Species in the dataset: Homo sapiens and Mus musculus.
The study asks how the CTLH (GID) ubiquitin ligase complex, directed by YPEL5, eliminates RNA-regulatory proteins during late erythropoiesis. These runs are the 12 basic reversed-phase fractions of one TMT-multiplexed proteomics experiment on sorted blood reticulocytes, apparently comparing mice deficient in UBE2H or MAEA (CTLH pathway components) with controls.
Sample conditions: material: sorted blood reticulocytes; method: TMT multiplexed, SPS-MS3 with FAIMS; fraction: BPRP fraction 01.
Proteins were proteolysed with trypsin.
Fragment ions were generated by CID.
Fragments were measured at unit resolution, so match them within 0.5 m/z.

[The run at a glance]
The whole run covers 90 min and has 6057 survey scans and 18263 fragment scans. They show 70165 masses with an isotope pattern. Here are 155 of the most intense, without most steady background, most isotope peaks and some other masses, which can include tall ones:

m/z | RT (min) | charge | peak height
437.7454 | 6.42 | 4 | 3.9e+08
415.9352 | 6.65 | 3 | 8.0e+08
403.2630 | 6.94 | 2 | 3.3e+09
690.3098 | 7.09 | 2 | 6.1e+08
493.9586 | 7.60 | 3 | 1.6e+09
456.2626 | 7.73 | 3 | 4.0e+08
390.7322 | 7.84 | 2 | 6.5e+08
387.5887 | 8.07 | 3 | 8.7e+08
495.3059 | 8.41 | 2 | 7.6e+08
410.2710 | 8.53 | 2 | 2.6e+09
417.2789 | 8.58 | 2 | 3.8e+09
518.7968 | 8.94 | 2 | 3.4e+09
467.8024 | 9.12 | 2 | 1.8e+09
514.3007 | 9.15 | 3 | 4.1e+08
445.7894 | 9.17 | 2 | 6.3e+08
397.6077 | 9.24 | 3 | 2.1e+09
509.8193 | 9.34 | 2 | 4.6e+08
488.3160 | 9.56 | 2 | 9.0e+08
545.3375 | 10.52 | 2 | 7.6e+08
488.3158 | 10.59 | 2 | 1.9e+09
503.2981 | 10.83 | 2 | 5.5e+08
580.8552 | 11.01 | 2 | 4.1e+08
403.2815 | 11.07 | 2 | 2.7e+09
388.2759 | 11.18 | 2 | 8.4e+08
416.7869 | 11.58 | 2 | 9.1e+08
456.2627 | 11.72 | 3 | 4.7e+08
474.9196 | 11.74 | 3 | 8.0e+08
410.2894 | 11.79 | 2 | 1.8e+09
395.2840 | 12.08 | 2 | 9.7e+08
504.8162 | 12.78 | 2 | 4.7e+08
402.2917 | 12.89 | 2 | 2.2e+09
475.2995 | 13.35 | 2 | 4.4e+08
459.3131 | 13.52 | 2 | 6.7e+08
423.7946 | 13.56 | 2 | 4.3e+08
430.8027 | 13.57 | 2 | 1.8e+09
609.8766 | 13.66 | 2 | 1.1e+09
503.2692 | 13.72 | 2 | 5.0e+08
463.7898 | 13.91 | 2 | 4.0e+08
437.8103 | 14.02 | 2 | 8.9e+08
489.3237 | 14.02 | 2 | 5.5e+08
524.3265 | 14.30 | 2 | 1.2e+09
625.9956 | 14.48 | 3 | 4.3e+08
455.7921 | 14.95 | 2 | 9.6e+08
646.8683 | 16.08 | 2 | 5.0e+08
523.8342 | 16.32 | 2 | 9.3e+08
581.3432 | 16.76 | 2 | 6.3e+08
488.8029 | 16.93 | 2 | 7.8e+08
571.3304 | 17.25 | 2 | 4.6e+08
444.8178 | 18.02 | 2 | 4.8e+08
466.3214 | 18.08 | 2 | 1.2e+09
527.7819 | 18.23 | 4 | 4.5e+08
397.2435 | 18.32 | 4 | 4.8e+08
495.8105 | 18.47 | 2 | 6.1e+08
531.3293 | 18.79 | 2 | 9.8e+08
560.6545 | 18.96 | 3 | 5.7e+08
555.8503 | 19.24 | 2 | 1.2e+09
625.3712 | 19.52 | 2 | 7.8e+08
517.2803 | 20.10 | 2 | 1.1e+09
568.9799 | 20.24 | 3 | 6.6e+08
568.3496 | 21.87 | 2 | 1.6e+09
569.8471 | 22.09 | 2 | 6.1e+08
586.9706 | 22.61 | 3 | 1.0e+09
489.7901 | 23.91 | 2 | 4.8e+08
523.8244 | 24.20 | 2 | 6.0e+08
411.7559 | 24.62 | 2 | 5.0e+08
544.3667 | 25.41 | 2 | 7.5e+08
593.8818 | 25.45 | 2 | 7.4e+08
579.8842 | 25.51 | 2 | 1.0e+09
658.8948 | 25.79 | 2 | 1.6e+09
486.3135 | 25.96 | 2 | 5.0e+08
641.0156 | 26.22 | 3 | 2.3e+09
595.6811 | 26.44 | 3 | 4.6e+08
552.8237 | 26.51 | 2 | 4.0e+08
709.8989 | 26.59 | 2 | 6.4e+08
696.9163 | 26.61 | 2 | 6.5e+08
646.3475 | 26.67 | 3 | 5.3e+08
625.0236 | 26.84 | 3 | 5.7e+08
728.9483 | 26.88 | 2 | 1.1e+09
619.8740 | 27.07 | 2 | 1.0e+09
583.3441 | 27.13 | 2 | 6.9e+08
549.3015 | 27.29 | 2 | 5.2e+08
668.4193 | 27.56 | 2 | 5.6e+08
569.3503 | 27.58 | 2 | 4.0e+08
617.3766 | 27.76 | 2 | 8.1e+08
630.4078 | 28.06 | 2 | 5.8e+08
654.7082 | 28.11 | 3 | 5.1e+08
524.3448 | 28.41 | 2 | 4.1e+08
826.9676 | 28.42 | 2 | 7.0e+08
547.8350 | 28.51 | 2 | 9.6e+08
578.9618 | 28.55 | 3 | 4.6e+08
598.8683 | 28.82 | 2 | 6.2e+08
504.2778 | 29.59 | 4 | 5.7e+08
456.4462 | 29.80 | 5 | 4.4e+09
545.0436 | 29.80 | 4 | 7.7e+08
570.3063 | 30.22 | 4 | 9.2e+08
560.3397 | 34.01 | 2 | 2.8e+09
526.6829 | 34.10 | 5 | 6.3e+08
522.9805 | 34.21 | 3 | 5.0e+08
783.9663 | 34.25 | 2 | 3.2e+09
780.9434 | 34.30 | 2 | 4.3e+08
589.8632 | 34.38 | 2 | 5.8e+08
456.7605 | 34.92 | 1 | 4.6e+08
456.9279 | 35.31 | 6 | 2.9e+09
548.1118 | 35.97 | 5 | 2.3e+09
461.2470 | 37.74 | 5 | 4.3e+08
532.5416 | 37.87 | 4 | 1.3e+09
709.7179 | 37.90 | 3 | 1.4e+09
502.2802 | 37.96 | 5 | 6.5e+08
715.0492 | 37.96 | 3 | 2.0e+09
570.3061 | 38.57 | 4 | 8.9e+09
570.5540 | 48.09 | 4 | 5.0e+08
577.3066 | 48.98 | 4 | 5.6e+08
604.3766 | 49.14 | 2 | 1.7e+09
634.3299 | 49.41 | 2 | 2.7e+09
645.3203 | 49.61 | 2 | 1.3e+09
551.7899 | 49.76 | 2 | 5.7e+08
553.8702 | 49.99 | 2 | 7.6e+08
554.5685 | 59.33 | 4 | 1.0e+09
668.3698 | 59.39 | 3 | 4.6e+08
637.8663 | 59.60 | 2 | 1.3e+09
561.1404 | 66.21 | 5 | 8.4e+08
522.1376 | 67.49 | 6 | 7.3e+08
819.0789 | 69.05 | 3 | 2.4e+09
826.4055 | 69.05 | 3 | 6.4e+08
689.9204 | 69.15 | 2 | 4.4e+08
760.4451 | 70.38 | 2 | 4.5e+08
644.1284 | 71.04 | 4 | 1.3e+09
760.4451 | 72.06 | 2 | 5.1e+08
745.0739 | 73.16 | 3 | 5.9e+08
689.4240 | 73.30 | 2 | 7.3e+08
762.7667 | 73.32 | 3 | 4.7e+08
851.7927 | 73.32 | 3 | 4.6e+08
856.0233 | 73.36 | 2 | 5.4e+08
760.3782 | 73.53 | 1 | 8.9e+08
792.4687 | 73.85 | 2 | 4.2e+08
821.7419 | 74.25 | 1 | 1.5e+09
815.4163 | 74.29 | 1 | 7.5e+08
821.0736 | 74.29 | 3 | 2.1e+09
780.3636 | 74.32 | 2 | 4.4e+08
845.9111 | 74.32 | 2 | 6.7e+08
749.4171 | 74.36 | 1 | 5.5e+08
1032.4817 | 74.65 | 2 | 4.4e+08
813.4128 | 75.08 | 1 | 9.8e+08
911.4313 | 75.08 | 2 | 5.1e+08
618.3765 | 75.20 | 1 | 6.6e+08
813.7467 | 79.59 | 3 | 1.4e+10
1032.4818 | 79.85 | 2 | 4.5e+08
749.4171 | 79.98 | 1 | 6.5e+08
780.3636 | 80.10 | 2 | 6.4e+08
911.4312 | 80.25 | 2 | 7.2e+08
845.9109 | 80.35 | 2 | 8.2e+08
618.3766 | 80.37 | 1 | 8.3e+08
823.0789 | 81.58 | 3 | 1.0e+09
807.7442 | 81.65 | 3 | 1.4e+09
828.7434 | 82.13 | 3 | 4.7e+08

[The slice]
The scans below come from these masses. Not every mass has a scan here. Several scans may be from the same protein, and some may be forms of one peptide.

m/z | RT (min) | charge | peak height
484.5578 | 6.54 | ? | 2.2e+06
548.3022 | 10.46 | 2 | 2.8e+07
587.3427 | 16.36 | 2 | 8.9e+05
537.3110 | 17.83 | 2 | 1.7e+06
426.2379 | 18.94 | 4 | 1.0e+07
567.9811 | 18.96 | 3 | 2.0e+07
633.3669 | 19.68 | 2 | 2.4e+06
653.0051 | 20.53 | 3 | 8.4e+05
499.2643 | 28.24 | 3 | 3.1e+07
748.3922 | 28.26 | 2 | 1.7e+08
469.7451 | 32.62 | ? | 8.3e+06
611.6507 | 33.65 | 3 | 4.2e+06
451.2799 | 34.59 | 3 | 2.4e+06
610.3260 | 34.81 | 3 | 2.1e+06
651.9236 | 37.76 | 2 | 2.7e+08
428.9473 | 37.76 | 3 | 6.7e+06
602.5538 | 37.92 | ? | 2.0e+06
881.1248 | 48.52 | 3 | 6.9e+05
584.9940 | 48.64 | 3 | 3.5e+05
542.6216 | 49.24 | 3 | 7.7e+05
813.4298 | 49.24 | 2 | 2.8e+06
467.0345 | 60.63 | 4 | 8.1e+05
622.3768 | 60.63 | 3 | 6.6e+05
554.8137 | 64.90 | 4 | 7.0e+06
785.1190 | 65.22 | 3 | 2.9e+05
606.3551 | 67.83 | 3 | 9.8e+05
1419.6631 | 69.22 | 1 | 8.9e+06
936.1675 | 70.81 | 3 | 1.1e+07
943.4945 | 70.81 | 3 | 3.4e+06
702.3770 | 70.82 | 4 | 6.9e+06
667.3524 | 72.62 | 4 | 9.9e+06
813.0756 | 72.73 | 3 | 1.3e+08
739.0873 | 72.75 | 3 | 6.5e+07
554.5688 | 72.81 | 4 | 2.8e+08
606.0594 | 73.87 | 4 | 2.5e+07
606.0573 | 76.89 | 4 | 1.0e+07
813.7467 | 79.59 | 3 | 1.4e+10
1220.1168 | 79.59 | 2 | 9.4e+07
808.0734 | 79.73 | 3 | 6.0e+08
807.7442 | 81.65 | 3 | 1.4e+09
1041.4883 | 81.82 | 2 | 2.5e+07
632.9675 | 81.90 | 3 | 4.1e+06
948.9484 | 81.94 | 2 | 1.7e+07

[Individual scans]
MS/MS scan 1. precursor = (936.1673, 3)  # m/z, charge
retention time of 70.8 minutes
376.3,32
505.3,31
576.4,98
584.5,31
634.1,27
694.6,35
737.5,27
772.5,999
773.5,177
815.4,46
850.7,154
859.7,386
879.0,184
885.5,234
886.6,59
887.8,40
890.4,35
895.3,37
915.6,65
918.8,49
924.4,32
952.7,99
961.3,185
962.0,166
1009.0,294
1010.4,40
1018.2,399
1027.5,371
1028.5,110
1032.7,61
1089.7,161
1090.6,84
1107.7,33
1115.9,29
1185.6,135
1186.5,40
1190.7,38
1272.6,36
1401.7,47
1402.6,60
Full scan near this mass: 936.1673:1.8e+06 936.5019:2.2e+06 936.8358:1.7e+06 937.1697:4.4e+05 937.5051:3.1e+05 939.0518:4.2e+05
Ions assigned: 376.3 [y1]; 505.3 [y2]; 576.4 [y3]; 772.5 [y5]; 773.5 [y5 isotope]; 815.4 [b5]; 850.7 [b14-H2O++]; 859.7 [b14++]; 879.0 [b15-H2O++]; 885.5 [y6]; 886.6 [y6 isotope]; 890.4 [y15++]; 952.7 [b16-H2O++]; 961.3 [b16++]; 1009.0 [b17-H2O++]; 1018.2 [b17++]; 1027.5 [b7]; 1028.5 [b7 isotope]; 1032.7 [y7]; 1089.7 [y8]; 1090.6 [y8 isotope]; 1185.6 [b9]; 1186.5 [b9 isotope]; 1190.7 [y9]; 1272.6 [b10]; 1401.7 [b11]
What it could be:
1. [TMT6plex]-VDQNELVSASESQTGFLPVAEK[TMT6plex] 0.99
Protein: High affinity cationic amino acid transporter 1 (Slc7a1, Q09143)

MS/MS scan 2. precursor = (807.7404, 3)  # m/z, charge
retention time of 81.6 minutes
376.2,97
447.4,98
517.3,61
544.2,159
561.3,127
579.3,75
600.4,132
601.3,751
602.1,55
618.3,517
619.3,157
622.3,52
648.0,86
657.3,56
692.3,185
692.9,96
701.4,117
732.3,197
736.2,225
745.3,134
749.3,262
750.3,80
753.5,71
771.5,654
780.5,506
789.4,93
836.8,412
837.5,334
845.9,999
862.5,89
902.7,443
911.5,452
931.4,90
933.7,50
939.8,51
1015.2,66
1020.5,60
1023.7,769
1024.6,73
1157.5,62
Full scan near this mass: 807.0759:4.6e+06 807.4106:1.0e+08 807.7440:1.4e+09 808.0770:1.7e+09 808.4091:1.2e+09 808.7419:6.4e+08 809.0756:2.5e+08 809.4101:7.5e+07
Ions assigned: 376.2 [y1]; 447.4 [y2]; 544.2 [y3-NH3]; 561.3 [y3]; 600.4 [y4-H2O]; 601.3 [y4-NH3]; 618.3 [y4]; 619.3 [y4 isotope]; 622.3 [b9++]; 692.3 [b11-H2O++]; 701.4 [b11++]; 732.3 [y5-NH3]; 745.3 [b12++]; 749.3 [y5]; 750.3 [y5 isotope]; 771.5 [b13-H2O++]; 780.5 [b13++]; 836.8 [b14++]; 862.5 [y6]; 902.7 [b15++]; 931.4 [b16++]; 933.7 [y7]; 1015.2 [y18++]; 1020.5 [y8]; 1023.7 [b18++]; 1157.5 [b8-NH3]
What it could be:
1. [TMT6plex]-YFDSFGDLS[Dehydrated]SASAIMGNAK[TMT6plex] 0.20
2. [TMT6plex]-YFDS[Dehydrated]FGDLSSASAIMGNAK[TMT6plex] 0.20
3. [TMT6plex]-YFD[Dehydrated]SFGDLSSASAIMGNAK[TMT6plex] 0.20
4. [TMT6plex]-YFDSFGD[Dehydrated]LSSASAIMGNAK[TMT6plex] 0.20
Protein: Hemoglobin subunit beta-1 (Hbb-b1, P02088) (or a close relative), if the peptide is right

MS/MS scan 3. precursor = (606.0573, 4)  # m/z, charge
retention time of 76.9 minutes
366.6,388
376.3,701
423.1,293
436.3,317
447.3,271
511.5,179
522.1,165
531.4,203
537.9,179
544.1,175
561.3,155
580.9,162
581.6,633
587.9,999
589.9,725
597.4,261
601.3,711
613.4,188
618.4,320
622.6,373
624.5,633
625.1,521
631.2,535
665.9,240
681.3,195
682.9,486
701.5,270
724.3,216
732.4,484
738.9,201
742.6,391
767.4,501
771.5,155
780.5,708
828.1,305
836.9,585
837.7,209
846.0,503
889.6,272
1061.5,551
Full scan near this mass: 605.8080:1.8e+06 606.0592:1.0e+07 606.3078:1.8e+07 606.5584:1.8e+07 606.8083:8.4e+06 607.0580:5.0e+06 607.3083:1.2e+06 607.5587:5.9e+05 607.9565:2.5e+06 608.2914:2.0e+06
Ions assigned: 376.3 [y1]; 447.3 [y2]; 531.4 [b7++]; 561.3 [y3]; 580.9 [y10++]; 618.4 [y4]; 624.5 [y11++]; 631.2 [b9++]; 665.9 [b10++]; 681.3 [y12++]; 701.5 [b11++]; 724.3 [b4-H2O]; 738.9 [y13++]; 771.5 [b13-H2O++]; 780.5 [b13++]; 828.1 [b14-H2O++]; 836.9 [b14++]; 889.6 [b5]; 1061.5 [b7]
What it could be:
1. [TMT6plex]-YFDSFGDLSS[Dehydrated]ASAIMGNAK[TMT6plex] 0.55
2. [TMT6plex]-YFDSFGDLS[Dehydrated]SASAIMGNAK[TMT6plex] 0.25
Protein: Hemoglobin subunit beta-1 (Hbb-b1, P02088) (or a close relative), if the peptide is right

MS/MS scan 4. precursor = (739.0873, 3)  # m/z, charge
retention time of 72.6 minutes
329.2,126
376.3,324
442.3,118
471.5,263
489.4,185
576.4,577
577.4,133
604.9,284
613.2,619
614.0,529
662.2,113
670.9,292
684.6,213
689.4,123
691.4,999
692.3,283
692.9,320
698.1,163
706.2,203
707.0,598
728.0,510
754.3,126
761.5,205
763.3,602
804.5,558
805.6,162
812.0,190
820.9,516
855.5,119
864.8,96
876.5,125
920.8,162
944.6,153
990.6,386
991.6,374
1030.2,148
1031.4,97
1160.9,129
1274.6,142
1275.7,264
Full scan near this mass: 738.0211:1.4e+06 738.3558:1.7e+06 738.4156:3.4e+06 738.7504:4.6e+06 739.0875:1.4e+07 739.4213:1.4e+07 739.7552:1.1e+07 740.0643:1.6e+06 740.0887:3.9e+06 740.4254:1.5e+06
Ions assigned: 329.2 [b1]; 376.3 [y1]; 442.3 [b2]; 489.4 [y2]; 576.4 [y3]; 577.4 [y3 isotope]; 613.2 [y9++]; 670.9 [y10++]; 691.4 [y4]; 692.3 [y4 isotope]; 706.2 [b11++]; 728.0 [y11++]; 761.5 [b5]; 763.3 [b12++]; 804.5 [y5]; 805.6 [y5 isotope]; 820.9 [b13++]; 920.8 [b15++]; 990.6 [b7]; 1274.6 [b10]
What it could be:
1. [TMT6plex]-VITAFNDGLNHLDSLK[TMT6plex] 0.99
Protein: Hemoglobin subunit beta-1 (Hbb-b1, P02088) (or a close relative)

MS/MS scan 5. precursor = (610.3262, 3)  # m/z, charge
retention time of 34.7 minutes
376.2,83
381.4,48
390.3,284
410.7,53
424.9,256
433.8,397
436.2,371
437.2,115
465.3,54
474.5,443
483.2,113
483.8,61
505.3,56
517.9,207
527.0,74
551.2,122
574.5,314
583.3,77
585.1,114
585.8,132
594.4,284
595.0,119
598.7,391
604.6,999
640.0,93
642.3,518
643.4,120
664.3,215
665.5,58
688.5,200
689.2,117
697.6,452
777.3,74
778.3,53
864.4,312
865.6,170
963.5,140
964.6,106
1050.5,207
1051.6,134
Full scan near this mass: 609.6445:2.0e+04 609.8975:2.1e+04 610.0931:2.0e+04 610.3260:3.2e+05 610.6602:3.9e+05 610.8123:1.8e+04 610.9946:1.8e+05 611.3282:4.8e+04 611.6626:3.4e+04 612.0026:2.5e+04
Ions assigned: 390.3 [b5++]; 433.8 [b6++]; 436.2 [y4]; 437.2 [y4 isotope]; 465.3 [b11+++]; 474.5 [b7-H2O++]; 483.2 [b7++]; 505.3 [b3]; 517.9 [b8-H2O++]; 527.0 [b8++]; 551.2 [y5]; 574.5 [b9-H2O++]; 583.3 [b9++]; 585.8 [y11-NH3++ or y11-H2O++]; 594.4 [y11++]; 604.6 [p-H2O+++]; 640.0 [b10++]; 642.3 [b4]; 643.4 [b4 isotope]; 664.3 [y6]; 665.5 [y6 isotope]; 688.5 [b11-H2O++]; 697.6 [b11++]; 777.3 [y7]; 864.4 [y8]; 865.6 [y8 isotope]; 963.5 [y9]; 964.6 [y9 isotope]; 1050.5 [y10]; 1051.6 [y10 isotope]
What it could be:
1. [TMT6plex]-AFGHHSVSLLDGGFR 0.99
Protein: 3-mercaptopyruvate sulfurtransferase (Mpst, Q99J99)

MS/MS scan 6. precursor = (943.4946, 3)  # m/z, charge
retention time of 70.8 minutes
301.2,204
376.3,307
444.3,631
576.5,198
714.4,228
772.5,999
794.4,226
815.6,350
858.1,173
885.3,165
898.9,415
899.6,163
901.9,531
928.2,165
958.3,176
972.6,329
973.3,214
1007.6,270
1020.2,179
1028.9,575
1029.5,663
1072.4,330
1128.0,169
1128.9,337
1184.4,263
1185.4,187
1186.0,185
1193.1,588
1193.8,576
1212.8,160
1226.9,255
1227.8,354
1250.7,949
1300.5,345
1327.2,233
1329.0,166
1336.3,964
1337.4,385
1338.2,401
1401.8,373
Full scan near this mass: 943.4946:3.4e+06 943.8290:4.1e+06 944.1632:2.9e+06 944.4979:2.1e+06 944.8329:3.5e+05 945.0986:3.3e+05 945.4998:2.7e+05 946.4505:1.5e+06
Ions assigned: nothing assigned
What it could be: unknown

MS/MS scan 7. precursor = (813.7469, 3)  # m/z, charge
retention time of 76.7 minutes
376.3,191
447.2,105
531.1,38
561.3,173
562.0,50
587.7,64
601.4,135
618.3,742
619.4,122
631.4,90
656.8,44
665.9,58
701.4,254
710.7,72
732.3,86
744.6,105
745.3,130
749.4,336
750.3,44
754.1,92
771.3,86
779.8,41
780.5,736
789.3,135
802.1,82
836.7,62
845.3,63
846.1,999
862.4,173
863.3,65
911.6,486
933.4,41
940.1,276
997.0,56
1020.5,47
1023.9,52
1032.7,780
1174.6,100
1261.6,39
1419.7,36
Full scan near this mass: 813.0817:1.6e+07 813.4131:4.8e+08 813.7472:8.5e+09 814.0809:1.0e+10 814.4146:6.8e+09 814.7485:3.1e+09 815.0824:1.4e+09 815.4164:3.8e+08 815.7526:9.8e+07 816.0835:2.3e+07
Ions assigned: 376.3 [y1]; 447.2 [y2]; 561.3 [y3]; 587.7 [b8++]; 601.4 [y4-NH3]; 618.3 [y4]; 619.4 [y4 isotope]; 631.4 [b9++]; 665.9 [b10-H2O++]; 701.4 [b11-H2O++]; 745.3 [b12-H2O++ or b12-NH3++]; 749.4 [y5]; 750.3 [y5 isotope]; 754.1 [b12++]; 780.5 [b13-H2O++]; 789.3 [b13++]; 846.1 [b14++]; 862.4 [y6]; 863.3 [y6 isotope]; 911.6 [b15++]; 933.4 [y7]; 940.1 [b16++]; 997.0 [b17++]; 1020.5 [y8]; 1032.7 [b18++]; 1174.6 [b8]; 1261.6 [b9]; 1419.7 [b11]
What it could be:
1. [TMT6plex]-YFDSFGDLSSASAIMGNAK[TMT6plex] 0.99
Protein: Hemoglobin subunit beta-1 (Hbb-b1, P02088) (or a close relative)

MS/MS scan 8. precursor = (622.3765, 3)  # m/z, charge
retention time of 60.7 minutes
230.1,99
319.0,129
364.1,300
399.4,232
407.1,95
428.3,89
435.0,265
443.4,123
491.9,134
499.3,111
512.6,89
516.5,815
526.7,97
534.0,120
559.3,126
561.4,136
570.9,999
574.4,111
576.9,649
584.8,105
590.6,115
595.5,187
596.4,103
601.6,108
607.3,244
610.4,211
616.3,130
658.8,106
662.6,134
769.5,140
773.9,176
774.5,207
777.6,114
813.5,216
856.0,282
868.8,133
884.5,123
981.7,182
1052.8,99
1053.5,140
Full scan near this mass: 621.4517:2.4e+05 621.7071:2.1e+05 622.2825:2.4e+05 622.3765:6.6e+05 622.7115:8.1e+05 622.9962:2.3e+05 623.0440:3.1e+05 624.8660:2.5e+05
Ions assigned: 319.0 [y2]; 364.1 [b6++]; 399.4 [b7++]; 428.3 [b2]; 435.0 [b8++]; 499.3 [b3]; 516.5 [b12+++]; 595.5 [b11++]; 813.5 [y4]; 856.0 [b13++]; 884.5 [y5]; 981.7 [b9]; 1052.8 [b10]
What it could be:
1. [TMT6plex]-VVAGVAAALAHK[TMT6plex]YH 0.99
Protein: a variant or close relative of Hemoglobin subunit beta-1 (Hbb-b1, P02088)

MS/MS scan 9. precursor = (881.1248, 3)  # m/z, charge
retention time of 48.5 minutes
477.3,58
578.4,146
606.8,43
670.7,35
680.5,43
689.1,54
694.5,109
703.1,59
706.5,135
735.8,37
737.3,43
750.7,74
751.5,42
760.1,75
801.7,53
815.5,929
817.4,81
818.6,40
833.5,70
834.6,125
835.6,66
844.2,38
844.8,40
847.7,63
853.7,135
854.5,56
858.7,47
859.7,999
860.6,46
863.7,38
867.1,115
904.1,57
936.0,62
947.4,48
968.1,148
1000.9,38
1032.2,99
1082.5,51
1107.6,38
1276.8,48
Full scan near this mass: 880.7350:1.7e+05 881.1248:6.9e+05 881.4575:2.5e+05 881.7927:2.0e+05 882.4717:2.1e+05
Ions assigned: 477.3 [y2]; 578.4 [y3]; 703.1 [b9++]; 706.5 [y4]; 834.6 [y5]; 835.6 [y5 isotope]; 904.1 [b12++]; 968.1 [b13++]; 1032.2 [b14++]; 1082.5 [b15++]; 1107.6 [y7]; 1276.8 [b8]
What it could be:
1. [TMT6plex]-M[Oxidation]RDC[Carbamidomethyl]ELLLQEC[Carbamidomethyl]IQQTTK[TMT6plex] picked at isotope +1 0.99
Protein: SEC14-like protein 2 (Sec14l2, Q99J08)

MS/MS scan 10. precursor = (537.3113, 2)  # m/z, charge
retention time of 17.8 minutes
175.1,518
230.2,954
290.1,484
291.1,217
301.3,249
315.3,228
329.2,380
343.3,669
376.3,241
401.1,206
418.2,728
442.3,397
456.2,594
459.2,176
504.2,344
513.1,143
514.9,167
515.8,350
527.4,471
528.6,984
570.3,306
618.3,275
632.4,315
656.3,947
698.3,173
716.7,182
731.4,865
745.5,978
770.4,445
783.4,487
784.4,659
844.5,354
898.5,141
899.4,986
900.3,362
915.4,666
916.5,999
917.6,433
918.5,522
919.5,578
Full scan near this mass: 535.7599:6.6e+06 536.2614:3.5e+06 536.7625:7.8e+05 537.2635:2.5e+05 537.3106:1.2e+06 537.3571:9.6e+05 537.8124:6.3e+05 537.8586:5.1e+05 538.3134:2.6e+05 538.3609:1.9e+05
Ions assigned: 175.1 [y1]; 315.3 [a1]; 343.3 [b1]; 401.1 [y3-NH3]; 418.2 [y3]; 456.2 [b2]; 527.4 [b3]; 528.6 [p-H2O++]; 618.3 [y5]; 656.3 [b4]; 731.4 [y6]; 770.4 [b5]; 899.4 [b6]; 900.3 [b6 isotope]
What it could be:
1. [TMT6plex]-LLAENER 0.90
2. [TMT6plex]-IIAENER 0.05
Protein: Codanin-1 (Cdan1, Q8CC12) (or a close relative)

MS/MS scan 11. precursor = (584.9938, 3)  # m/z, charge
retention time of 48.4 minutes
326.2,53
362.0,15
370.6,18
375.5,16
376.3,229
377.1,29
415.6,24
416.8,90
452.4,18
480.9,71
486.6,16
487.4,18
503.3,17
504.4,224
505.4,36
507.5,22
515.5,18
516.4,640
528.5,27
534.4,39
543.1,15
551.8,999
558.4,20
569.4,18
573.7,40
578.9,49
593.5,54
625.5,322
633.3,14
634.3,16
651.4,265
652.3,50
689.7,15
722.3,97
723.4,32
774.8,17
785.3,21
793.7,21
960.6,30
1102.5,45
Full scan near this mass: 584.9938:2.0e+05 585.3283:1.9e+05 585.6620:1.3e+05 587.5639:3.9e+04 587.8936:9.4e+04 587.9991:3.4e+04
Ions assigned: 326.2 [y3++]; 376.3 [y1]; 416.8 [b6++]; 480.9 [b7++]; 504.4 [y2]; 505.4 [y2 isotope]; 507.5 [b8-H2O++]; 516.4 [b8++]; 551.8 [b9++]; 593.5 [b3]; 625.5 [b10++]; 651.4 [y3]; 652.3 [y3 isotope]; 722.3 [y4]; 723.4 [y4 isotope]; 793.7 [y5]; 960.6 [b7]; 1102.5 [b9]
What it could be:
1. [TMT6plex]-DFTPAAQAAFQK[TMT6plex] 0.99
Protein: Hemoglobin subunit beta-1 (Hbb-b1, P02088) (or a close relative)

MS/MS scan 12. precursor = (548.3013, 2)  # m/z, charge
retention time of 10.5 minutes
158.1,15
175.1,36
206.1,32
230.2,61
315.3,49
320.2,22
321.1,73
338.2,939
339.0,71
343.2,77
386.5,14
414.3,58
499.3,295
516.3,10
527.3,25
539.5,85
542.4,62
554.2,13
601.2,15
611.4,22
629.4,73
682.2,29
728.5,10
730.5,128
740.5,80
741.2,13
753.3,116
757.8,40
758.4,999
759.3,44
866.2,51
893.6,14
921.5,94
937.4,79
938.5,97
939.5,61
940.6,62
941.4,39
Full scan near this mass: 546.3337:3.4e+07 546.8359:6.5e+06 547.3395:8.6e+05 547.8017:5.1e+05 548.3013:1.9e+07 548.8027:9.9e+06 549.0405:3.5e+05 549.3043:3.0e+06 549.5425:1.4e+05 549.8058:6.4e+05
Ions assigned: 158.1 [y1-NH3]; 175.1 [y1]; 315.3 [a1]; 320.2 [y2-H2O]; 321.1 [y2-NH3]; 338.2 [y2]; 343.2 [b1]; 414.3 [b2]; 539.5 [p-H2O++]; 542.4 [b3]; 611.4 [b4-H2O]; 629.4 [b4]; 682.2 [y5]; 730.5 [a5]; 740.5 [b5-H2O]; 753.3 [y6]; 758.4 [b5]; 759.3 [b5 isotope]; 921.5 [b6]
What it could be:
1. [TMT6plex]-LAQSEYR 0.99
Protein: Exocyst complex component 7 (Exoc7, O35250)

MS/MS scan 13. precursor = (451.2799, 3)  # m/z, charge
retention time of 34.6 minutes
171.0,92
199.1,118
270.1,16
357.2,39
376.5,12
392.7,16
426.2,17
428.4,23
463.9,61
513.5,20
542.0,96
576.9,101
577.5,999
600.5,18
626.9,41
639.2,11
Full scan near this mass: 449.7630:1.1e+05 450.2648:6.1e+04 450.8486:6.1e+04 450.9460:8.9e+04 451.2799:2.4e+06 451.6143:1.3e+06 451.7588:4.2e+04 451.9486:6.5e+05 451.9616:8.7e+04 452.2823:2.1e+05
Ions assigned: 171.0 [a2]; 199.1 [b2]; 428.4 [y6++]; 463.9 [y7++]; 542.0 [y9++]; 577.5 [y10++]; 626.9 [y11++]
What it could be:
1. VVAGVATALGHK[TMT6plex] 0.99
Protein: a variant or close relative of Hemoglobin subunit beta-1 (Hbb-b1, P02088)

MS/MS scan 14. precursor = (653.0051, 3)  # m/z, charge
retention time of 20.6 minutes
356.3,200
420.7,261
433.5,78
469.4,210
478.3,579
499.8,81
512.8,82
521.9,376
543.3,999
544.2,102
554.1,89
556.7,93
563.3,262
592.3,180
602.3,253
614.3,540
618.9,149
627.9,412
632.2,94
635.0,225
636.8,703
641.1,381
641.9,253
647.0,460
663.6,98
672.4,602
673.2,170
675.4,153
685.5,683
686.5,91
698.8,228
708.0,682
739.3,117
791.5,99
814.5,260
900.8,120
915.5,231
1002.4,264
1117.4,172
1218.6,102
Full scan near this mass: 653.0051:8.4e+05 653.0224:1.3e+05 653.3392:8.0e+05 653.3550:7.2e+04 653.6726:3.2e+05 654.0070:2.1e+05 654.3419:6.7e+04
Ions assigned: 420.7 [b6++]; 478.3 [b7++]; 512.8 [b8-H2O++]; 521.9 [b8++]; 543.3 [y5]; 544.2 [y5 isotope]; 563.3 [b9-H2O++]; 602.3 [b4]; 614.3 [y6]; 627.9 [b10-H2O++]; 636.8 [b10++]; 647.0 [p-H2O+++]; 672.4 [b11++]; 685.5 [y7]; 686.5 [y7 isotope]; 708.0 [b12++]; 739.3 [b5]; 814.5 [y8]; 915.5 [y9]; 1002.4 [y10]; 1117.4 [y11]; 1218.6 [y12]
What it could be:
1. [TMT6plex]-AMIGHTDSTEAAPGTIR 0.99
Protein: Nucleoside diphosphate kinase, mitochondrial (Nme4, Q9WV84)

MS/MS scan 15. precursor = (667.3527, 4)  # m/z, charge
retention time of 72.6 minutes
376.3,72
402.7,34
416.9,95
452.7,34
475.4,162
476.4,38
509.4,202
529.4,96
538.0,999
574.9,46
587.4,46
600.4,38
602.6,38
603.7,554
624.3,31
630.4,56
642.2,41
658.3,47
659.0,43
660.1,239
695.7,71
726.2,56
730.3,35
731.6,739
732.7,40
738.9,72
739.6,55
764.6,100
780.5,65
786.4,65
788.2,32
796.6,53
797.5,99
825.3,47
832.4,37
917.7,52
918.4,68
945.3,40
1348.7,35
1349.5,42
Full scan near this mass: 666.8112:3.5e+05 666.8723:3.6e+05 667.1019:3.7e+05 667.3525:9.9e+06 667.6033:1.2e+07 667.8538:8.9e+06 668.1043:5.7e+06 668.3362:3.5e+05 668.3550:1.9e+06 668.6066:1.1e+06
Ions assigned: 376.3 [y1]; 416.9 [y3++ or b7++]; 475.4 [y2]; 476.4 [y2 isotope]; 509.4 [y5++]; 538.0 [y6++]; 603.7 [y7++]; 630.4 [b12-H2O++]; 642.2 [b5-H2O]; 660.1 [y8++ or b5]; 695.7 [y9++]; 731.6 [b14++]; 738.9 [y10++]; 825.3 [b16++]; 832.4 [b7]; 945.3 [b8]; 1348.7 [b13]
What it could be:
1. YFDSFGDLSSASAIMGNAK[TMT6plex]VK[TMT6plex] 0.99
Protein: Hemoglobin subunit beta-1 (Hbb-b1, P02088) (or a close relative)

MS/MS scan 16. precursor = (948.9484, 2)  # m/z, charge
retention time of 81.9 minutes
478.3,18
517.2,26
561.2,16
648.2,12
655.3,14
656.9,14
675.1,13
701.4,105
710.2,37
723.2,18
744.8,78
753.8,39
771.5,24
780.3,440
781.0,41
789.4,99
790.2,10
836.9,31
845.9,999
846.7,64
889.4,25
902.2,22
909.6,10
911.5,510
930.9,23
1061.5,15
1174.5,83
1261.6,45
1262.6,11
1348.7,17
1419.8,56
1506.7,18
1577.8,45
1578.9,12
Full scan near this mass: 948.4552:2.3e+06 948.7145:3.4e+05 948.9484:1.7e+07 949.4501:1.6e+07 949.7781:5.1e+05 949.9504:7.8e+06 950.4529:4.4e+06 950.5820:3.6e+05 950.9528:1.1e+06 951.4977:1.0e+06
Relative to scan 7, this peptide measures about 542.34 Da lighter. Shared peaks include that scan's b8, b9 and b11. Moved by the same mass: scan 7's y8 to 478.3 (y5 here).
Ions assigned: 478.3 [y5]; 889.4 [b5]; 1061.5 [b7]; 1174.5 [b8]; 1261.6 [b9]; 1262.6 [b9 isotope]; 1348.7 [b10]; 1419.8 [b11]; 1506.7 [b12]; 1577.8 [b13]; 1578.9 [b13 isotope]
What it could be:
1. [TMT6plex]-YFDSFGDLSSASAIMG 0.90
Protein: Hemoglobin subunit beta-1 (Hbb-b1, P02088) (or a close relative)

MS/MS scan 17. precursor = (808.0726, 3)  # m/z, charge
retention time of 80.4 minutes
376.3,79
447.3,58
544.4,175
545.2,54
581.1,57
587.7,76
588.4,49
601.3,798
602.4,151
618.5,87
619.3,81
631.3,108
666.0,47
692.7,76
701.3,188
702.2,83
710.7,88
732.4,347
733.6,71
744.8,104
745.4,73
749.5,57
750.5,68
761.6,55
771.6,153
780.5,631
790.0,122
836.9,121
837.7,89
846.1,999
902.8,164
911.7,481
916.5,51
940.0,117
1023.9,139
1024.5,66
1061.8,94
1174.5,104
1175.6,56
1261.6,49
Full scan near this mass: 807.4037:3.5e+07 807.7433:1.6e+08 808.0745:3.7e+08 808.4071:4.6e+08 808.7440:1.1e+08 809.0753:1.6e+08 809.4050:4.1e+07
Ions assigned: nothing assigned
What it could be: unknown

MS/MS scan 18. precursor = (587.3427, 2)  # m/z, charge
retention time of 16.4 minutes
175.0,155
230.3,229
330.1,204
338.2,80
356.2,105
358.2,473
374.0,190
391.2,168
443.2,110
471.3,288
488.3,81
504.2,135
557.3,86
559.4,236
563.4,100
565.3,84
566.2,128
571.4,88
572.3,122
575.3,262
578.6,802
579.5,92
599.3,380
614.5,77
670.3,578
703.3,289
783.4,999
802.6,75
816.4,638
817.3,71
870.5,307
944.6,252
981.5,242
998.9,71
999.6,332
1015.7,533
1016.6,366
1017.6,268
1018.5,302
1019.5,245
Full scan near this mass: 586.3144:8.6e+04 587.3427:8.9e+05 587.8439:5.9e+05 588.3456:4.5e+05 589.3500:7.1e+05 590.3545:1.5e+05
Ions assigned: 175.0 [y1]; 330.1 [a1]; 358.2 [b1]; 374.0 [y3-NH3]; 391.2 [y3]; 443.2 [a2]; 471.3 [b2]; 504.2 [y4]; 557.3 [y5-H2O]; 571.4 [a3]; 575.3 [y5]; 578.6 [p-H2O++]; 599.3 [b3]; 670.3 [b4]; 703.3 [y6]; 783.4 [b5]; 816.4 [y7]; 817.3 [y7 isotope]; 870.5 [b6]; 981.5 [b7-H2O]; 999.6 [b7]
What it could be:
1. [TMT6plex]-QLQAISER 0.99
Protein: WASH complex subunit 1 (Washc1, Q8VDD8)

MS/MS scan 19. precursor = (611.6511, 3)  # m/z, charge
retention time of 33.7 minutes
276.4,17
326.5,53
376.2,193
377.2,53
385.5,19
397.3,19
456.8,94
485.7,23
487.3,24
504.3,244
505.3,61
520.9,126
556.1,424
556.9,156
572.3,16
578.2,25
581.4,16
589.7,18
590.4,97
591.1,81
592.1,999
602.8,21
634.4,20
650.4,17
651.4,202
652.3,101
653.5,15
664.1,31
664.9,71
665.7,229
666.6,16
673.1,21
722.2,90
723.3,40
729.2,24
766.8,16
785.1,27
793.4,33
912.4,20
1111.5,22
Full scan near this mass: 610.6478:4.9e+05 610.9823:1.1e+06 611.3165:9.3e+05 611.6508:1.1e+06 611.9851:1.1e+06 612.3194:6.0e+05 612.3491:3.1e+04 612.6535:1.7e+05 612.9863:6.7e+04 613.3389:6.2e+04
Relative to scan 11, this peptide measures about 79.97 Da heavier. Recurring here: that scan's y1, y2, y3, y3++, y4 and y5. Shifted by that mass, divided by the ion's charge: scan 11's b3 to 673.1, b6++ to 456.8, b7++ to 520.9, b8++ to 556.1, b9++ to 592.1.
Ions assigned: 326.5 [y3++]; 376.2 [y1]; 377.2 [y1 isotope]; 456.8 [b6++]; 487.3 [y2-NH3]; 504.3 [y2]; 505.3 [y2 isotope]; 520.9 [b7++]; 556.1 [b8++]; 592.1 [b9++]; 651.4 [y3]; 652.3 [y3 isotope]; 665.7 [b10++]; 673.1 [b3]; 722.2 [y4]; 723.3 [y4 isotope]; 729.2 [b11++]; 793.4 [y5]; 912.4 [b6]; 1111.5 [b8]
What it could be:
1. [TMT6plex]-DFT[Phospho]PAAQAAFQK[TMT6plex] 0.85
Protein: Hemoglobin subunit beta-1 (Hbb-b1, P02088) (or a close relative)

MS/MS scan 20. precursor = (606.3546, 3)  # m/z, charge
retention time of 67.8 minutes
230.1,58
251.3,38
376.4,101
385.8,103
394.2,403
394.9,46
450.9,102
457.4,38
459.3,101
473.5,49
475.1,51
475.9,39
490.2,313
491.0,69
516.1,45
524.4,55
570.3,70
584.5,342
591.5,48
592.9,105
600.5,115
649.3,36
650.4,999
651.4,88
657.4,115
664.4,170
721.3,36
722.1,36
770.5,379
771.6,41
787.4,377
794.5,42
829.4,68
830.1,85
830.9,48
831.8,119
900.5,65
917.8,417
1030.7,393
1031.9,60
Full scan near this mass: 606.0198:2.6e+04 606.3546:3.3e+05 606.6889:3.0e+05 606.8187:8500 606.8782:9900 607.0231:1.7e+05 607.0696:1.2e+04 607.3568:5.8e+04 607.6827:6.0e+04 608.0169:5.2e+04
Ions assigned: 376.4 [y1]; 385.8 [b5++]; 394.2 [y4++]; 450.9 [y5++]; 457.4 [b2]; 459.3 [b6++]; 490.2 [y2]; 524.4 [y6++]; 584.5 [b8++]; 600.5 [p-H2O+++]; 650.4 [y3]; 651.4 [y3 isotope]; 657.4 [b4]; 664.4 [b9++]; 721.3 [b10++]; 770.5 [b5]; 771.6 [b5 isotope]; 787.4 [y4]; 900.5 [y5]; 917.8 [b6]; 1030.7 [b7]; 1031.9 [b7 isotope]
What it could be:
1. [TMT6plex]-NITVLFLHC[Carbamidomethyl]NK[TMT6plex] 0.99
Protein: Erbin (Erbin, Q80TH2)

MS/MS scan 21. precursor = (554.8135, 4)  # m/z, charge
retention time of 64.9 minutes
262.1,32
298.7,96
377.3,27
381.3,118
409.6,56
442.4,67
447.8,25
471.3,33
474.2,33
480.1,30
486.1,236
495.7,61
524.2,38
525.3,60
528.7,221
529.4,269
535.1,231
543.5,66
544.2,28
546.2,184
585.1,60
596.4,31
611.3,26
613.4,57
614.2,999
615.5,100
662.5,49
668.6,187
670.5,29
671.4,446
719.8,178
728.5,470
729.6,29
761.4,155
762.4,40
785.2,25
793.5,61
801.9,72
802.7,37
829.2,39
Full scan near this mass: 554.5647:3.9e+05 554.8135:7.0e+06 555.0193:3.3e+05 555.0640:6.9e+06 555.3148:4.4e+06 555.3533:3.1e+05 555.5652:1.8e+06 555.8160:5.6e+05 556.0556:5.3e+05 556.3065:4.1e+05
Against scan 4, the neutral mass is about 0.98 Da heavier. Shared peaks include that scan's b2, b5 and y11++.
Ions assigned: 381.3 [b5++]; 442.4 [b2]; 486.1 [y11+++]; 528.7 [y7++]; 535.1 [y12+++]; 543.5 [b3]; 596.4 [b4-H2O]; 614.2 [y9++ or b4]; 671.4 [y10++]; 719.8 [y11-H2O++ or y11-NH3++]; 728.5 [y11++]; 761.4 [b5]; 762.4 [b5 isotope]; 801.9 [y12++]
What it could be:
1. [TMT6plex]-VITAFNDGLN[Deamidated]HLDSLK[TMT6plex] 0.90
Protein: Hemoglobin subunit beta-1 (Hbb-b1, P02088) (or a close relative)

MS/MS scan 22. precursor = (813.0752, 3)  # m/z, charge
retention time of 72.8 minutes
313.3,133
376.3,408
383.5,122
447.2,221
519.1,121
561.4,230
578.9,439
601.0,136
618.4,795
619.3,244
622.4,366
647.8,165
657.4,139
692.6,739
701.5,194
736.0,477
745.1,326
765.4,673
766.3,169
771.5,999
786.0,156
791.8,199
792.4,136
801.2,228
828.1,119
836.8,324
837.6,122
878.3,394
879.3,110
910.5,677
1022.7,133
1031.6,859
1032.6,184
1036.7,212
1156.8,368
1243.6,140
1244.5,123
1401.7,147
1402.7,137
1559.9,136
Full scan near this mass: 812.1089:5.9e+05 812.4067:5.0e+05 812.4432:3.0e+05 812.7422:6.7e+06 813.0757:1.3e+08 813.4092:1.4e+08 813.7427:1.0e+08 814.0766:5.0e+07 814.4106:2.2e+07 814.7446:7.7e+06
Ions assigned: 376.3 [y1]; 383.5 [y5++]; 447.2 [y2]; 519.1 [y8++]; 561.4 [y3]; 578.9 [b8++]; 618.4 [y4]; 619.3 [y4 isotope]; 622.4 [b9++]; 692.6 [b11-H2O++]; 701.5 [b11++]; 736.0 [b12-H2O++]; 745.1 [b12++]; 765.4 [y5]; 766.3 [y5 isotope]; 771.5 [b13-H2O++]; 828.1 [b14-H2O++]; 836.8 [b14++]; 878.3 [y6]; 879.3 [y6 isotope]; 910.5 [b15++]; 1031.6 [b18++]; 1036.7 [y8]; 1156.8 [b8]; 1243.6 [b9]; 1244.5 [b9 isotope]; 1401.7 [b11]; 1402.7 [b11 isotope]; 1559.9 [b13]
What it could be:
1. [TMT6plex]-YFDS[Dehydrated]FGDLSSASAIM[Oxidation]GNAK[TMT6plex] 0.30
2. [TMT6plex]-YFD[Dehydrated]SFGDLSSASAIM[Oxidation]GNAK[TMT6plex] 0.25
3. [TMT6plex]-YFDSFGD[Dehydrated]LSSASAIM[Oxidation]GNAK[TMT6plex] 0.25
Protein: Hemoglobin subunit beta-1 (Hbb-b1, P02088) (or a close relative)

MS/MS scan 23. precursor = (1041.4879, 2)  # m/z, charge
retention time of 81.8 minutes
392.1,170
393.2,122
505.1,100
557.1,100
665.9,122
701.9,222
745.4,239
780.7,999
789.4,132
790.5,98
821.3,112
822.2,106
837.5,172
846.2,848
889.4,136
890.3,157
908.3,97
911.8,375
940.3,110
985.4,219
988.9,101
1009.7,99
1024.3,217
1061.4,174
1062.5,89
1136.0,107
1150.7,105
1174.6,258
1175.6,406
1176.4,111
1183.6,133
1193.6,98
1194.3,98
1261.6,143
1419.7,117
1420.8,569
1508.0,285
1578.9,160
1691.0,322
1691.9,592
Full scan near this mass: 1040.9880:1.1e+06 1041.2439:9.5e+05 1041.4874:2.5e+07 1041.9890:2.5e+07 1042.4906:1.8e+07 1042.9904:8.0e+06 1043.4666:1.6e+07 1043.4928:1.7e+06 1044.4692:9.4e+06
Relative to scan 16, the neutral mass is about 185.08 Da heavier. Shared peaks include scan 16's b5, b7, b8, b9 and b11.
Ions assigned: 392.1 [y4]; 393.2 [b1]; 505.1 [y5]; 821.3 [y9]; 889.4 [b5]; 890.3 [y10-H2O]; 908.3 [y10]; 1061.4 [b7]; 1062.5 [b7 isotope]; 1174.6 [b8]; 1193.6 [y13]; 1261.6 [b9]; 1419.7 [b11]
What it could be:
1. [TMT6plex]-YFDSFGDLSSASAIMGNA 0.90
Protein: Hemoglobin subunit beta-1 (Hbb-b1, P02088) (or a close relative)

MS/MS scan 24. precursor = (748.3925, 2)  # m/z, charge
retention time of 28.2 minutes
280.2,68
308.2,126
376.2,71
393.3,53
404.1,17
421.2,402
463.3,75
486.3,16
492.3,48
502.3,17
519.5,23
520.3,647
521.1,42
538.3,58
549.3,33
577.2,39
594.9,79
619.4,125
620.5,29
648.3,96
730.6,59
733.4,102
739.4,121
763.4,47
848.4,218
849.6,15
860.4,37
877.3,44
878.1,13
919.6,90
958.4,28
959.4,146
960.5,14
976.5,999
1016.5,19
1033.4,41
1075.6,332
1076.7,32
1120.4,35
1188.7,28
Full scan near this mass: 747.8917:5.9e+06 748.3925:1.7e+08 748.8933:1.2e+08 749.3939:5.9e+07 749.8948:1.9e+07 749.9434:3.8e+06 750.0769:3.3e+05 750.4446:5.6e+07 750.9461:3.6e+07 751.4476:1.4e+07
Ions assigned: 280.2 [a2]; 308.2 [b2]; 376.2 [y1]; 393.3 [a3]; 421.2 [b3]; 463.3 [y2]; 492.3 [a4]; 520.3 [b4 or y3]; 538.3 [y9++]; 549.3 [a5]; 577.2 [b5]; 594.9 [y10++]; 619.4 [y4]; 620.5 [y4 isotope]; 648.3 [b6]; 733.4 [y5]; 739.4 [p-H2O++]; 763.4 [b7]; 848.4 [y6]; 849.6 [y6 isotope]; 860.4 [b8-NH3]; 877.3 [b8]; 878.1 [b8 isotope]; 919.6 [y7]; 959.4 [b9-NH3]; 960.5 [b9-NH3 isotope]; 976.5 [y8]; 1016.5 [b10-NH3]; 1033.4 [b10]; 1075.6 [y9]; 1076.7 [y9 isotope]; 1120.4 [b11]; 1188.7 [y10]
What it could be:
1. C[Carbamidomethyl]FIVGADNVGSK[TMT6plex] 0.99
Protein: Large ribosomal subunit protein uL10 (Rplp0, P14869) (or a close relative)

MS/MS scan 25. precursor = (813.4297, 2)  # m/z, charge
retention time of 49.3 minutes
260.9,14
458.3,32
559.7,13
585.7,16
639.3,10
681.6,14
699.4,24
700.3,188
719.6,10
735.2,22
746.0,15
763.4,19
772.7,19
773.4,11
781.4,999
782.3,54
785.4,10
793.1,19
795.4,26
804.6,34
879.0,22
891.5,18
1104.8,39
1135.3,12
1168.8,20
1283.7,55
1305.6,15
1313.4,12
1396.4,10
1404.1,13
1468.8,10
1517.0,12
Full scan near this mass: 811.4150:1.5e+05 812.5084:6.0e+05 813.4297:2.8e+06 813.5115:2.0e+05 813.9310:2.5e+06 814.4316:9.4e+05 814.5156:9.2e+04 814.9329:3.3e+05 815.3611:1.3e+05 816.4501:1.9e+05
Ions assigned: 763.4 [b5]; 804.6 [p-H2O++]; 891.5 [b6]; 1283.7 [y11]
What it could be:
1. [TMT6plex]-LDSAM[Oxidation]QFLTAQR 0.90
Protein: Protoporphyrinogen oxidase (Ppox, P51175)

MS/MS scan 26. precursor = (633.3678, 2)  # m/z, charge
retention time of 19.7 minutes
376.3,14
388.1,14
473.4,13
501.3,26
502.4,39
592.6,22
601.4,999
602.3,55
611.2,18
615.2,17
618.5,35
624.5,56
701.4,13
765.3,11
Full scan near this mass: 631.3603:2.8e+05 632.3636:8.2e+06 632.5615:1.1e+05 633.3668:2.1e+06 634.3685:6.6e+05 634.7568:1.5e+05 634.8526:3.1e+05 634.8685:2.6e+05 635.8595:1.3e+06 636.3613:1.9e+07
Ions assigned: 376.3 [y1]; 501.3 [b3]; 601.4 [y4-NH3]; 602.3 [y4-NH3 isotope]; 618.5 [y4]; 624.5 [p-H2O++]
What it could be:
1. [TMT6plex]-SAIM[Oxidation]GNAK[TMT6plex] 0.99
Protein: Hemoglobin subunit beta-1 (Hbb-b1, P02088) (or a close relative)

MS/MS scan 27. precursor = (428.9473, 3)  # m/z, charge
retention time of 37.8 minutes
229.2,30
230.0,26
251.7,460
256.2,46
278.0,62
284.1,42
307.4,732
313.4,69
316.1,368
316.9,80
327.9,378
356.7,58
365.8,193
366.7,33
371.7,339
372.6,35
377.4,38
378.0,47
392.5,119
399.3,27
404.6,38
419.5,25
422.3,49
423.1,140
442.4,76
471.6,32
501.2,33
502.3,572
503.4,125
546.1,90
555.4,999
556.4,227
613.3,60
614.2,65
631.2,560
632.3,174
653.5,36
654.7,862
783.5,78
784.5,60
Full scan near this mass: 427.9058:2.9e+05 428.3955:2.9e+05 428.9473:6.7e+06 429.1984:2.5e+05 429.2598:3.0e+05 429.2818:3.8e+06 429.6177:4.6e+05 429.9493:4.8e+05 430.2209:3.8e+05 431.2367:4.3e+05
Ions assigned: 251.7 [y3++]; 316.1 [y4++]; 327.9 [b4++]; 365.8 [y5++]; 392.5 [b5++]; 422.3 [y6++]; 423.1 [p-H2O+++]; 442.4 [b2]; 502.3 [y3]; 503.4 [y3 isotope]; 555.4 [b3]; 556.4 [b3 isotope]; 613.3 [y4-H2O]; 631.2 [y4]; 632.3 [y4 isotope]; 783.5 [b5]
What it could be:
1. [TMT6plex]-VILVEGS[Dehydrated]K[TMT6plex] 0.90
Protein: Protoporphyrinogen oxidase (Ppox, P51175)

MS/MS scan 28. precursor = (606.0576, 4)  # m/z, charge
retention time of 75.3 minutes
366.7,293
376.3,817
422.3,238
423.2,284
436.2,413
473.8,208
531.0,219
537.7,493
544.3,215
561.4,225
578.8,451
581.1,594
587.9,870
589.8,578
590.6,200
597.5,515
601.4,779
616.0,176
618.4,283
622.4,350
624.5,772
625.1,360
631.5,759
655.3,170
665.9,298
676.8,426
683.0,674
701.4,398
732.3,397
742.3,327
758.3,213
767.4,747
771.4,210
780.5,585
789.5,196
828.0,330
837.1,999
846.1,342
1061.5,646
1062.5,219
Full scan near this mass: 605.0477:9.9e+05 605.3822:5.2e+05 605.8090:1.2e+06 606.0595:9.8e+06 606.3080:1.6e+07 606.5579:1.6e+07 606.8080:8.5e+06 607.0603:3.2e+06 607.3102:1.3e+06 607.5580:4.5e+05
Relative to scan 7, the neutral mass is about 18.02 Da lighter. The peaks in common include scan 7's y1, y3 and y4. Shifted by that mass, divided by the ion's charge: that scan's b9++ to 622.4, b13++ to 780.5, b14++ to 837.1.
Ions assigned: 376.3 [y1]; 473.8 [b6++]; 544.3 [y3-NH3]; 561.4 [y3]; 589.8 [y10++]; 618.4 [y4]; 622.4 [b9++]; 624.5 [y11++]; 655.3 [b3]; 665.9 [b10++]; 701.4 [b11++]; 742.3 [b4]; 758.3 [y14-NH3++ or y14-H2O++]; 767.4 [y14++]; 771.4 [b13-H2O++]; 780.5 [b13++]; 828.0 [b14-H2O++]; 837.1 [b14++]; 1061.5 [b7]; 1062.5 [b7 isotope]
What it could be:
1. [TMT6plex]-YFDSFGDLS[Dehydrated]SASAIMGNAK[TMT6plex] 0.55
2. [TMT6plex]-YFDSFGDLSS[Dehydrated]ASAIMGNAK[TMT6plex] 0.25
Protein: Hemoglobin subunit beta-1 (Hbb-b1, P02088) (or a close relative), if the peptide is right

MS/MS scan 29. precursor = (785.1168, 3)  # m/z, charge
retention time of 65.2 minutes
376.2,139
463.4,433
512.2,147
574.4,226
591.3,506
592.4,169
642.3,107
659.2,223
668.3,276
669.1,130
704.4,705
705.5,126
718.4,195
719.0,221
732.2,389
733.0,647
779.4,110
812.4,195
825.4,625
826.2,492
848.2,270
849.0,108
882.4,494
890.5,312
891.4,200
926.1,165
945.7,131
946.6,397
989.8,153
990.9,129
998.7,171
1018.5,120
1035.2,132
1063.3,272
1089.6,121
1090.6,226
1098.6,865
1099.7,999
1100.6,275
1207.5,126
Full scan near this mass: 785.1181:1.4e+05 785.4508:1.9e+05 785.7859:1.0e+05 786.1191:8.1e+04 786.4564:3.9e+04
Ions assigned: 376.2 [y1]; 463.4 [y2]; 512.2 [b8++]; 591.3 [y3]; 592.4 [y3 isotope]; 642.3 [b4-NH3]; 659.2 [b4]; 668.3 [b11++]; 704.4 [y4]; 705.5 [y4 isotope]; 732.2 [b12++]; 779.4 [p-H2O+++]; 825.4 [b13++]; 848.2 [y13++]; 882.4 [b14++]; 890.5 [y5]; 891.4 [y5 isotope]; 926.1 [y14++]; 989.8 [b16++]; 1018.5 [y6]
What it could be:
1. [TMT6plex]-GSERPPIGIAQQWIQSK[TMT6plex] 0.99
Protein: Receptor-interacting serine/threonine-protein kinase 2 (Ripk2, P58801)

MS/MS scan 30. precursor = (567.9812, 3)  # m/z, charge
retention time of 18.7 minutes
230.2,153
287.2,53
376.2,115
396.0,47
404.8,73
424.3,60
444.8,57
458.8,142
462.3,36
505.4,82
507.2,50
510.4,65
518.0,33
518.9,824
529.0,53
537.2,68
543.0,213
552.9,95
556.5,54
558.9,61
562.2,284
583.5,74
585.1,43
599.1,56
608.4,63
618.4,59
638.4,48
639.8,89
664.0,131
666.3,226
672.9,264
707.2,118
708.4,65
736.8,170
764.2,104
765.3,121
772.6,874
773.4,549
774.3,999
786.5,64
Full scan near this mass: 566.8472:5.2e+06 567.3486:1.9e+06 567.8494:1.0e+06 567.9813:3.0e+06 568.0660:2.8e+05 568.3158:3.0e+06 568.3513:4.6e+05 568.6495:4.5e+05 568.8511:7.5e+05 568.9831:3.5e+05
Ions assigned: 287.2 [b1]; 376.2 [y1]; 424.3 [b2]; 458.8 [b6++]; 505.4 [y2]; 507.2 [b7++]; 537.2 [b3]; 543.0 [b8++]; 562.2 [p-H2O+++]; 583.5 [y8++]; 618.4 [y3]; 639.8 [y9++]; 664.0 [b10++]; 786.5 [y5]
What it could be:
1. [TMT6plex]-GHLENNPALEK[TMT6plex] plus a sodium ion in place of a proton (+21.982 Da), site not determined 0.90
Protein: Large ribosomal subunit protein uL10 (Rplp0, P14869) (or a close relative)

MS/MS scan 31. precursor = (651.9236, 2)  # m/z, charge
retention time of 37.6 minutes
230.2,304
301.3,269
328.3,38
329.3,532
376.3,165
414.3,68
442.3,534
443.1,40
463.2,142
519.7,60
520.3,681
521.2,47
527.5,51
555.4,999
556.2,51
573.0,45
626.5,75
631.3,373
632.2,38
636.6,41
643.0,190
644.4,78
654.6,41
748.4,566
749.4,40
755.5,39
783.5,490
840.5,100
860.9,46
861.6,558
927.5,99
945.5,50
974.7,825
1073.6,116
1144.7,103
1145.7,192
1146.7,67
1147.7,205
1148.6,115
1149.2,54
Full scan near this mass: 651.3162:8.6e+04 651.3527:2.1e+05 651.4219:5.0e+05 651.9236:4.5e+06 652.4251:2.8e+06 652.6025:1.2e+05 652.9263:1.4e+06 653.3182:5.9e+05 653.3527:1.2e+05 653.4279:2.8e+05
Compared with scan 27, this peptide measures about 18.01 Da heavier. Shared peaks include scan 27's b2, b3 and b5. Moved by the same mass: that scan's y3 to 520.3.
Ions assigned: 301.3 [a1]; 329.3 [b1]; 376.3 [y1]; 414.3 [a2]; 442.3 [b2]; 463.2 [y2]; 520.3 [y3]; 521.2 [y3 isotope]; 527.5 [a3]; 555.4 [b3]; 556.2 [b3 isotope]; 626.5 [a4]; 636.6 [b4-H2O]; 643.0 [p-H2O++]; 654.6 [b4]; 748.4 [y5]; 749.4 [y5 isotope]; 755.5 [a5]; 783.5 [b5]; 840.5 [b6]; 861.6 [y6]; 927.5 [b7]; 974.7 [y7]
What it could be:
1. [TMT6plex]-VILVEGSK[TMT6plex] 0.99
Protein: Protoporphyrinogen oxidase (Ppox, P51175)

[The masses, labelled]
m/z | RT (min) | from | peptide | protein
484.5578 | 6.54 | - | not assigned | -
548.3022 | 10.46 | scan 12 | [TMT6plex]-LAQSEYR | Exoc7
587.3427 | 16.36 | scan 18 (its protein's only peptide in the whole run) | [TMT6plex]-QLQAISER | Washc1 (rests on one peptide)
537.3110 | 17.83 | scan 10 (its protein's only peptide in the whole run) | [TMT6plex]-LLAENER | Cdan1 (or a close relative) (rests on one peptide)
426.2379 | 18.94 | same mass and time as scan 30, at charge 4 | [TMT6plex]-GHLENNPALEK[TMT6plex] plus a sodium ion in place of a proton (+21.982 Da), site not determined | Rplp0 (or a close relative)
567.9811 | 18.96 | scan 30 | [TMT6plex]-GHLENNPALEK[TMT6plex] with a sodium ion in place of a proton (+21.982 Da) (unlocalised) | Rplp0 (or a close relative)
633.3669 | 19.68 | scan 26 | [TMT6plex]-SAIM[Oxidation]GNAK[TMT6plex] | Hbb-b1 (or a close relative)
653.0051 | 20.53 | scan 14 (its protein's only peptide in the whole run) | [TMT6plex]-AMIGHTDSTEAAPGTIR | Nme4 (rests on one peptide)
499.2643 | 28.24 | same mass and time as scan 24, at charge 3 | C[Carbamidomethyl]FIVGADNVGSK[TMT6plex] | Rplp0 (or a close relative)
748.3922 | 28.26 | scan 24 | C[Carbamidomethyl]FIVGADNVGSK[TMT6plex] | Rplp0 (or a close relative)
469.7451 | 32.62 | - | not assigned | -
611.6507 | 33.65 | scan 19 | [TMT6plex]-DFT[Phospho]PAAQAAFQK[TMT6plex] | Hbb-b1 (or a close relative)
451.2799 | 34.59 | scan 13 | VVAGVATALGHK[TMT6plex] | a variant or close relative of Hbb-b1
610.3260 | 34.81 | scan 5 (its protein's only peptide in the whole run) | [TMT6plex]-AFGHHSVSLLDGGFR | Mpst (rests on one peptide)
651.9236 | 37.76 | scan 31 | [TMT6plex]-VILVEGSK[TMT6plex] | Ppox
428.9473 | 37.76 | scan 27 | [TMT6plex]-VILVEGS[Dehydrated]K[TMT6plex] | Ppox
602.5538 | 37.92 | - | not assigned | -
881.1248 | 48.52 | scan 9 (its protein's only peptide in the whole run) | [TMT6plex]-M[Oxidation]RDC[Carbamidomethyl]ELLLQEC[Carbamidomethyl]IQQTTK[TMT6plex] picked at isotope +1 | Sec14l2 (rests on one peptide)
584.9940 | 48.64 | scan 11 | [TMT6plex]-DFTPAAQAAFQK[TMT6plex] | Hbb-b1 (or a close relative)
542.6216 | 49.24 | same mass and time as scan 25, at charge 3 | [TMT6plex]-LDSAM[Oxidation]QFLTAQR | Ppox
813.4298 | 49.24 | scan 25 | [TMT6plex]-LDSAM[Oxidation]QFLTAQR | Ppox
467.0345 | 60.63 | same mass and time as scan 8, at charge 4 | [TMT6plex]-VVAGVAAALAHK[TMT6plex]YH | a variant or close relative of Hbb-b1
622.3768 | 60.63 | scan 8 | [TMT6plex]-VVAGVAAALAHK[TMT6plex]YH | a variant or close relative of Hbb-b1
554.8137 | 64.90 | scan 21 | [TMT6plex]-VITAFNDGLN[Deamidated]HLDSLK[TMT6plex] | Hbb-b1 (or a close relative)
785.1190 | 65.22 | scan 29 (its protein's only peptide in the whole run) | [TMT6plex]-GSERPPIGIAQQWIQSK[TMT6plex] | Ripk2 (rests on one peptide)
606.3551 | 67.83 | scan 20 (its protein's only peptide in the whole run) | [TMT6plex]-NITVLFLHC[Carbamidomethyl]NK[TMT6plex] | Erbin (rests on one peptide)
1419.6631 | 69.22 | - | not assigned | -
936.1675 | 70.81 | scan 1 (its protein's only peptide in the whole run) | [TMT6plex]-VDQNELVSASESQTGFLPVAEK[TMT6plex] | Slc7a1 (rests on one peptide)
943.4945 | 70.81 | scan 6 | not assigned | -
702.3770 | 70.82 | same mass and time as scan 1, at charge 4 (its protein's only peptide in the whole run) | [TMT6plex]-VDQNELVSASESQTGFLPVAEK[TMT6plex] | Slc7a1 (rests on one peptide)
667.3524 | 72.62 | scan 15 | YFDSFGDLSSASAIMGNAK[TMT6plex]VK[TMT6plex] | Hbb-b1 (or a close relative)
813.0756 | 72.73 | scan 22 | [TMT6plex]-YFDS[Dehydrated]FGDLSSASAIM[Oxidation]GNAK[TMT6plex] (site uncertain) | Hbb-b1 (or a close relative)
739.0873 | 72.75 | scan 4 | [TMT6plex]-VITAFNDGLNHLDSLK[TMT6plex] | Hbb-b1 (or a close relative)
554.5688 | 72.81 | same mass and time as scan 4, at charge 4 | [TMT6plex]-VITAFNDGLNHLDSLK[TMT6plex] | Hbb-b1 (or a close relative)
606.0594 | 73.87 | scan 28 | [TMT6plex]-YFDSFGDLS[Dehydrated]SASAIMGNAK[TMT6plex] (uncertain) | Hbb-b1 (or a close relative), if the peptide is right
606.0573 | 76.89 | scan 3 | [TMT6plex]-YFDSFGDLSS[Dehydrated]ASAIMGNAK[TMT6plex] (uncertain) | Hbb-b1 (or a close relative), if the peptide is right
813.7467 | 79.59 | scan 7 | [TMT6plex]-YFDSFGDLSSASAIMGNAK[TMT6plex] | Hbb-b1 (or a close relative)
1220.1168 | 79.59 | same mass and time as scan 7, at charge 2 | [TMT6plex]-YFDSFGDLSSASAIMGNAK[TMT6plex] | Hbb-b1 (or a close relative)
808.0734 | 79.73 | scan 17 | not assigned | -
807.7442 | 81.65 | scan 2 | [TMT6plex]-YFDSFGDLS[Dehydrated]SASAIMGNAK[TMT6plex] (only a guess) | Hbb-b1 (or a close relative), if the peptide is right
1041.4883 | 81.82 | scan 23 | [TMT6plex]-YFDSFGDLSSASAIMGNA | Hbb-b1 (or a close relative)
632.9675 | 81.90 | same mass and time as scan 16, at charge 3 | [TMT6plex]-YFDSFGDLSSASAIMG | Hbb-b1 (or a close relative)
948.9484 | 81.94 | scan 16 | [TMT6plex]-YFDSFGDLSSASAIMG | Hbb-b1 (or a close relative)

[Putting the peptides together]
- Scans 4, 7, 8, 11, 13, 15, 16, 19, 21, 22, 23 and 26: 9 peptides of Hemoglobin subunit beta-1 (Hbb-b1, P02088) or of its close relatives. Scans 2, 3 and 28 may belong here too.
- Scans 24 and 30: 2 peptides of Large ribosomal subunit protein uL10 (Rplp0, P14869). These scans cover residues 27-38 and 67-77 of its 317 residues. Each could also come from a close relative.
- Scans 25, 27 and 31: 2 peptides of Protoporphyrinogen oxidase (Ppox, P51175). These scans cover residues 30-37 and 430-441 of its 477 residues.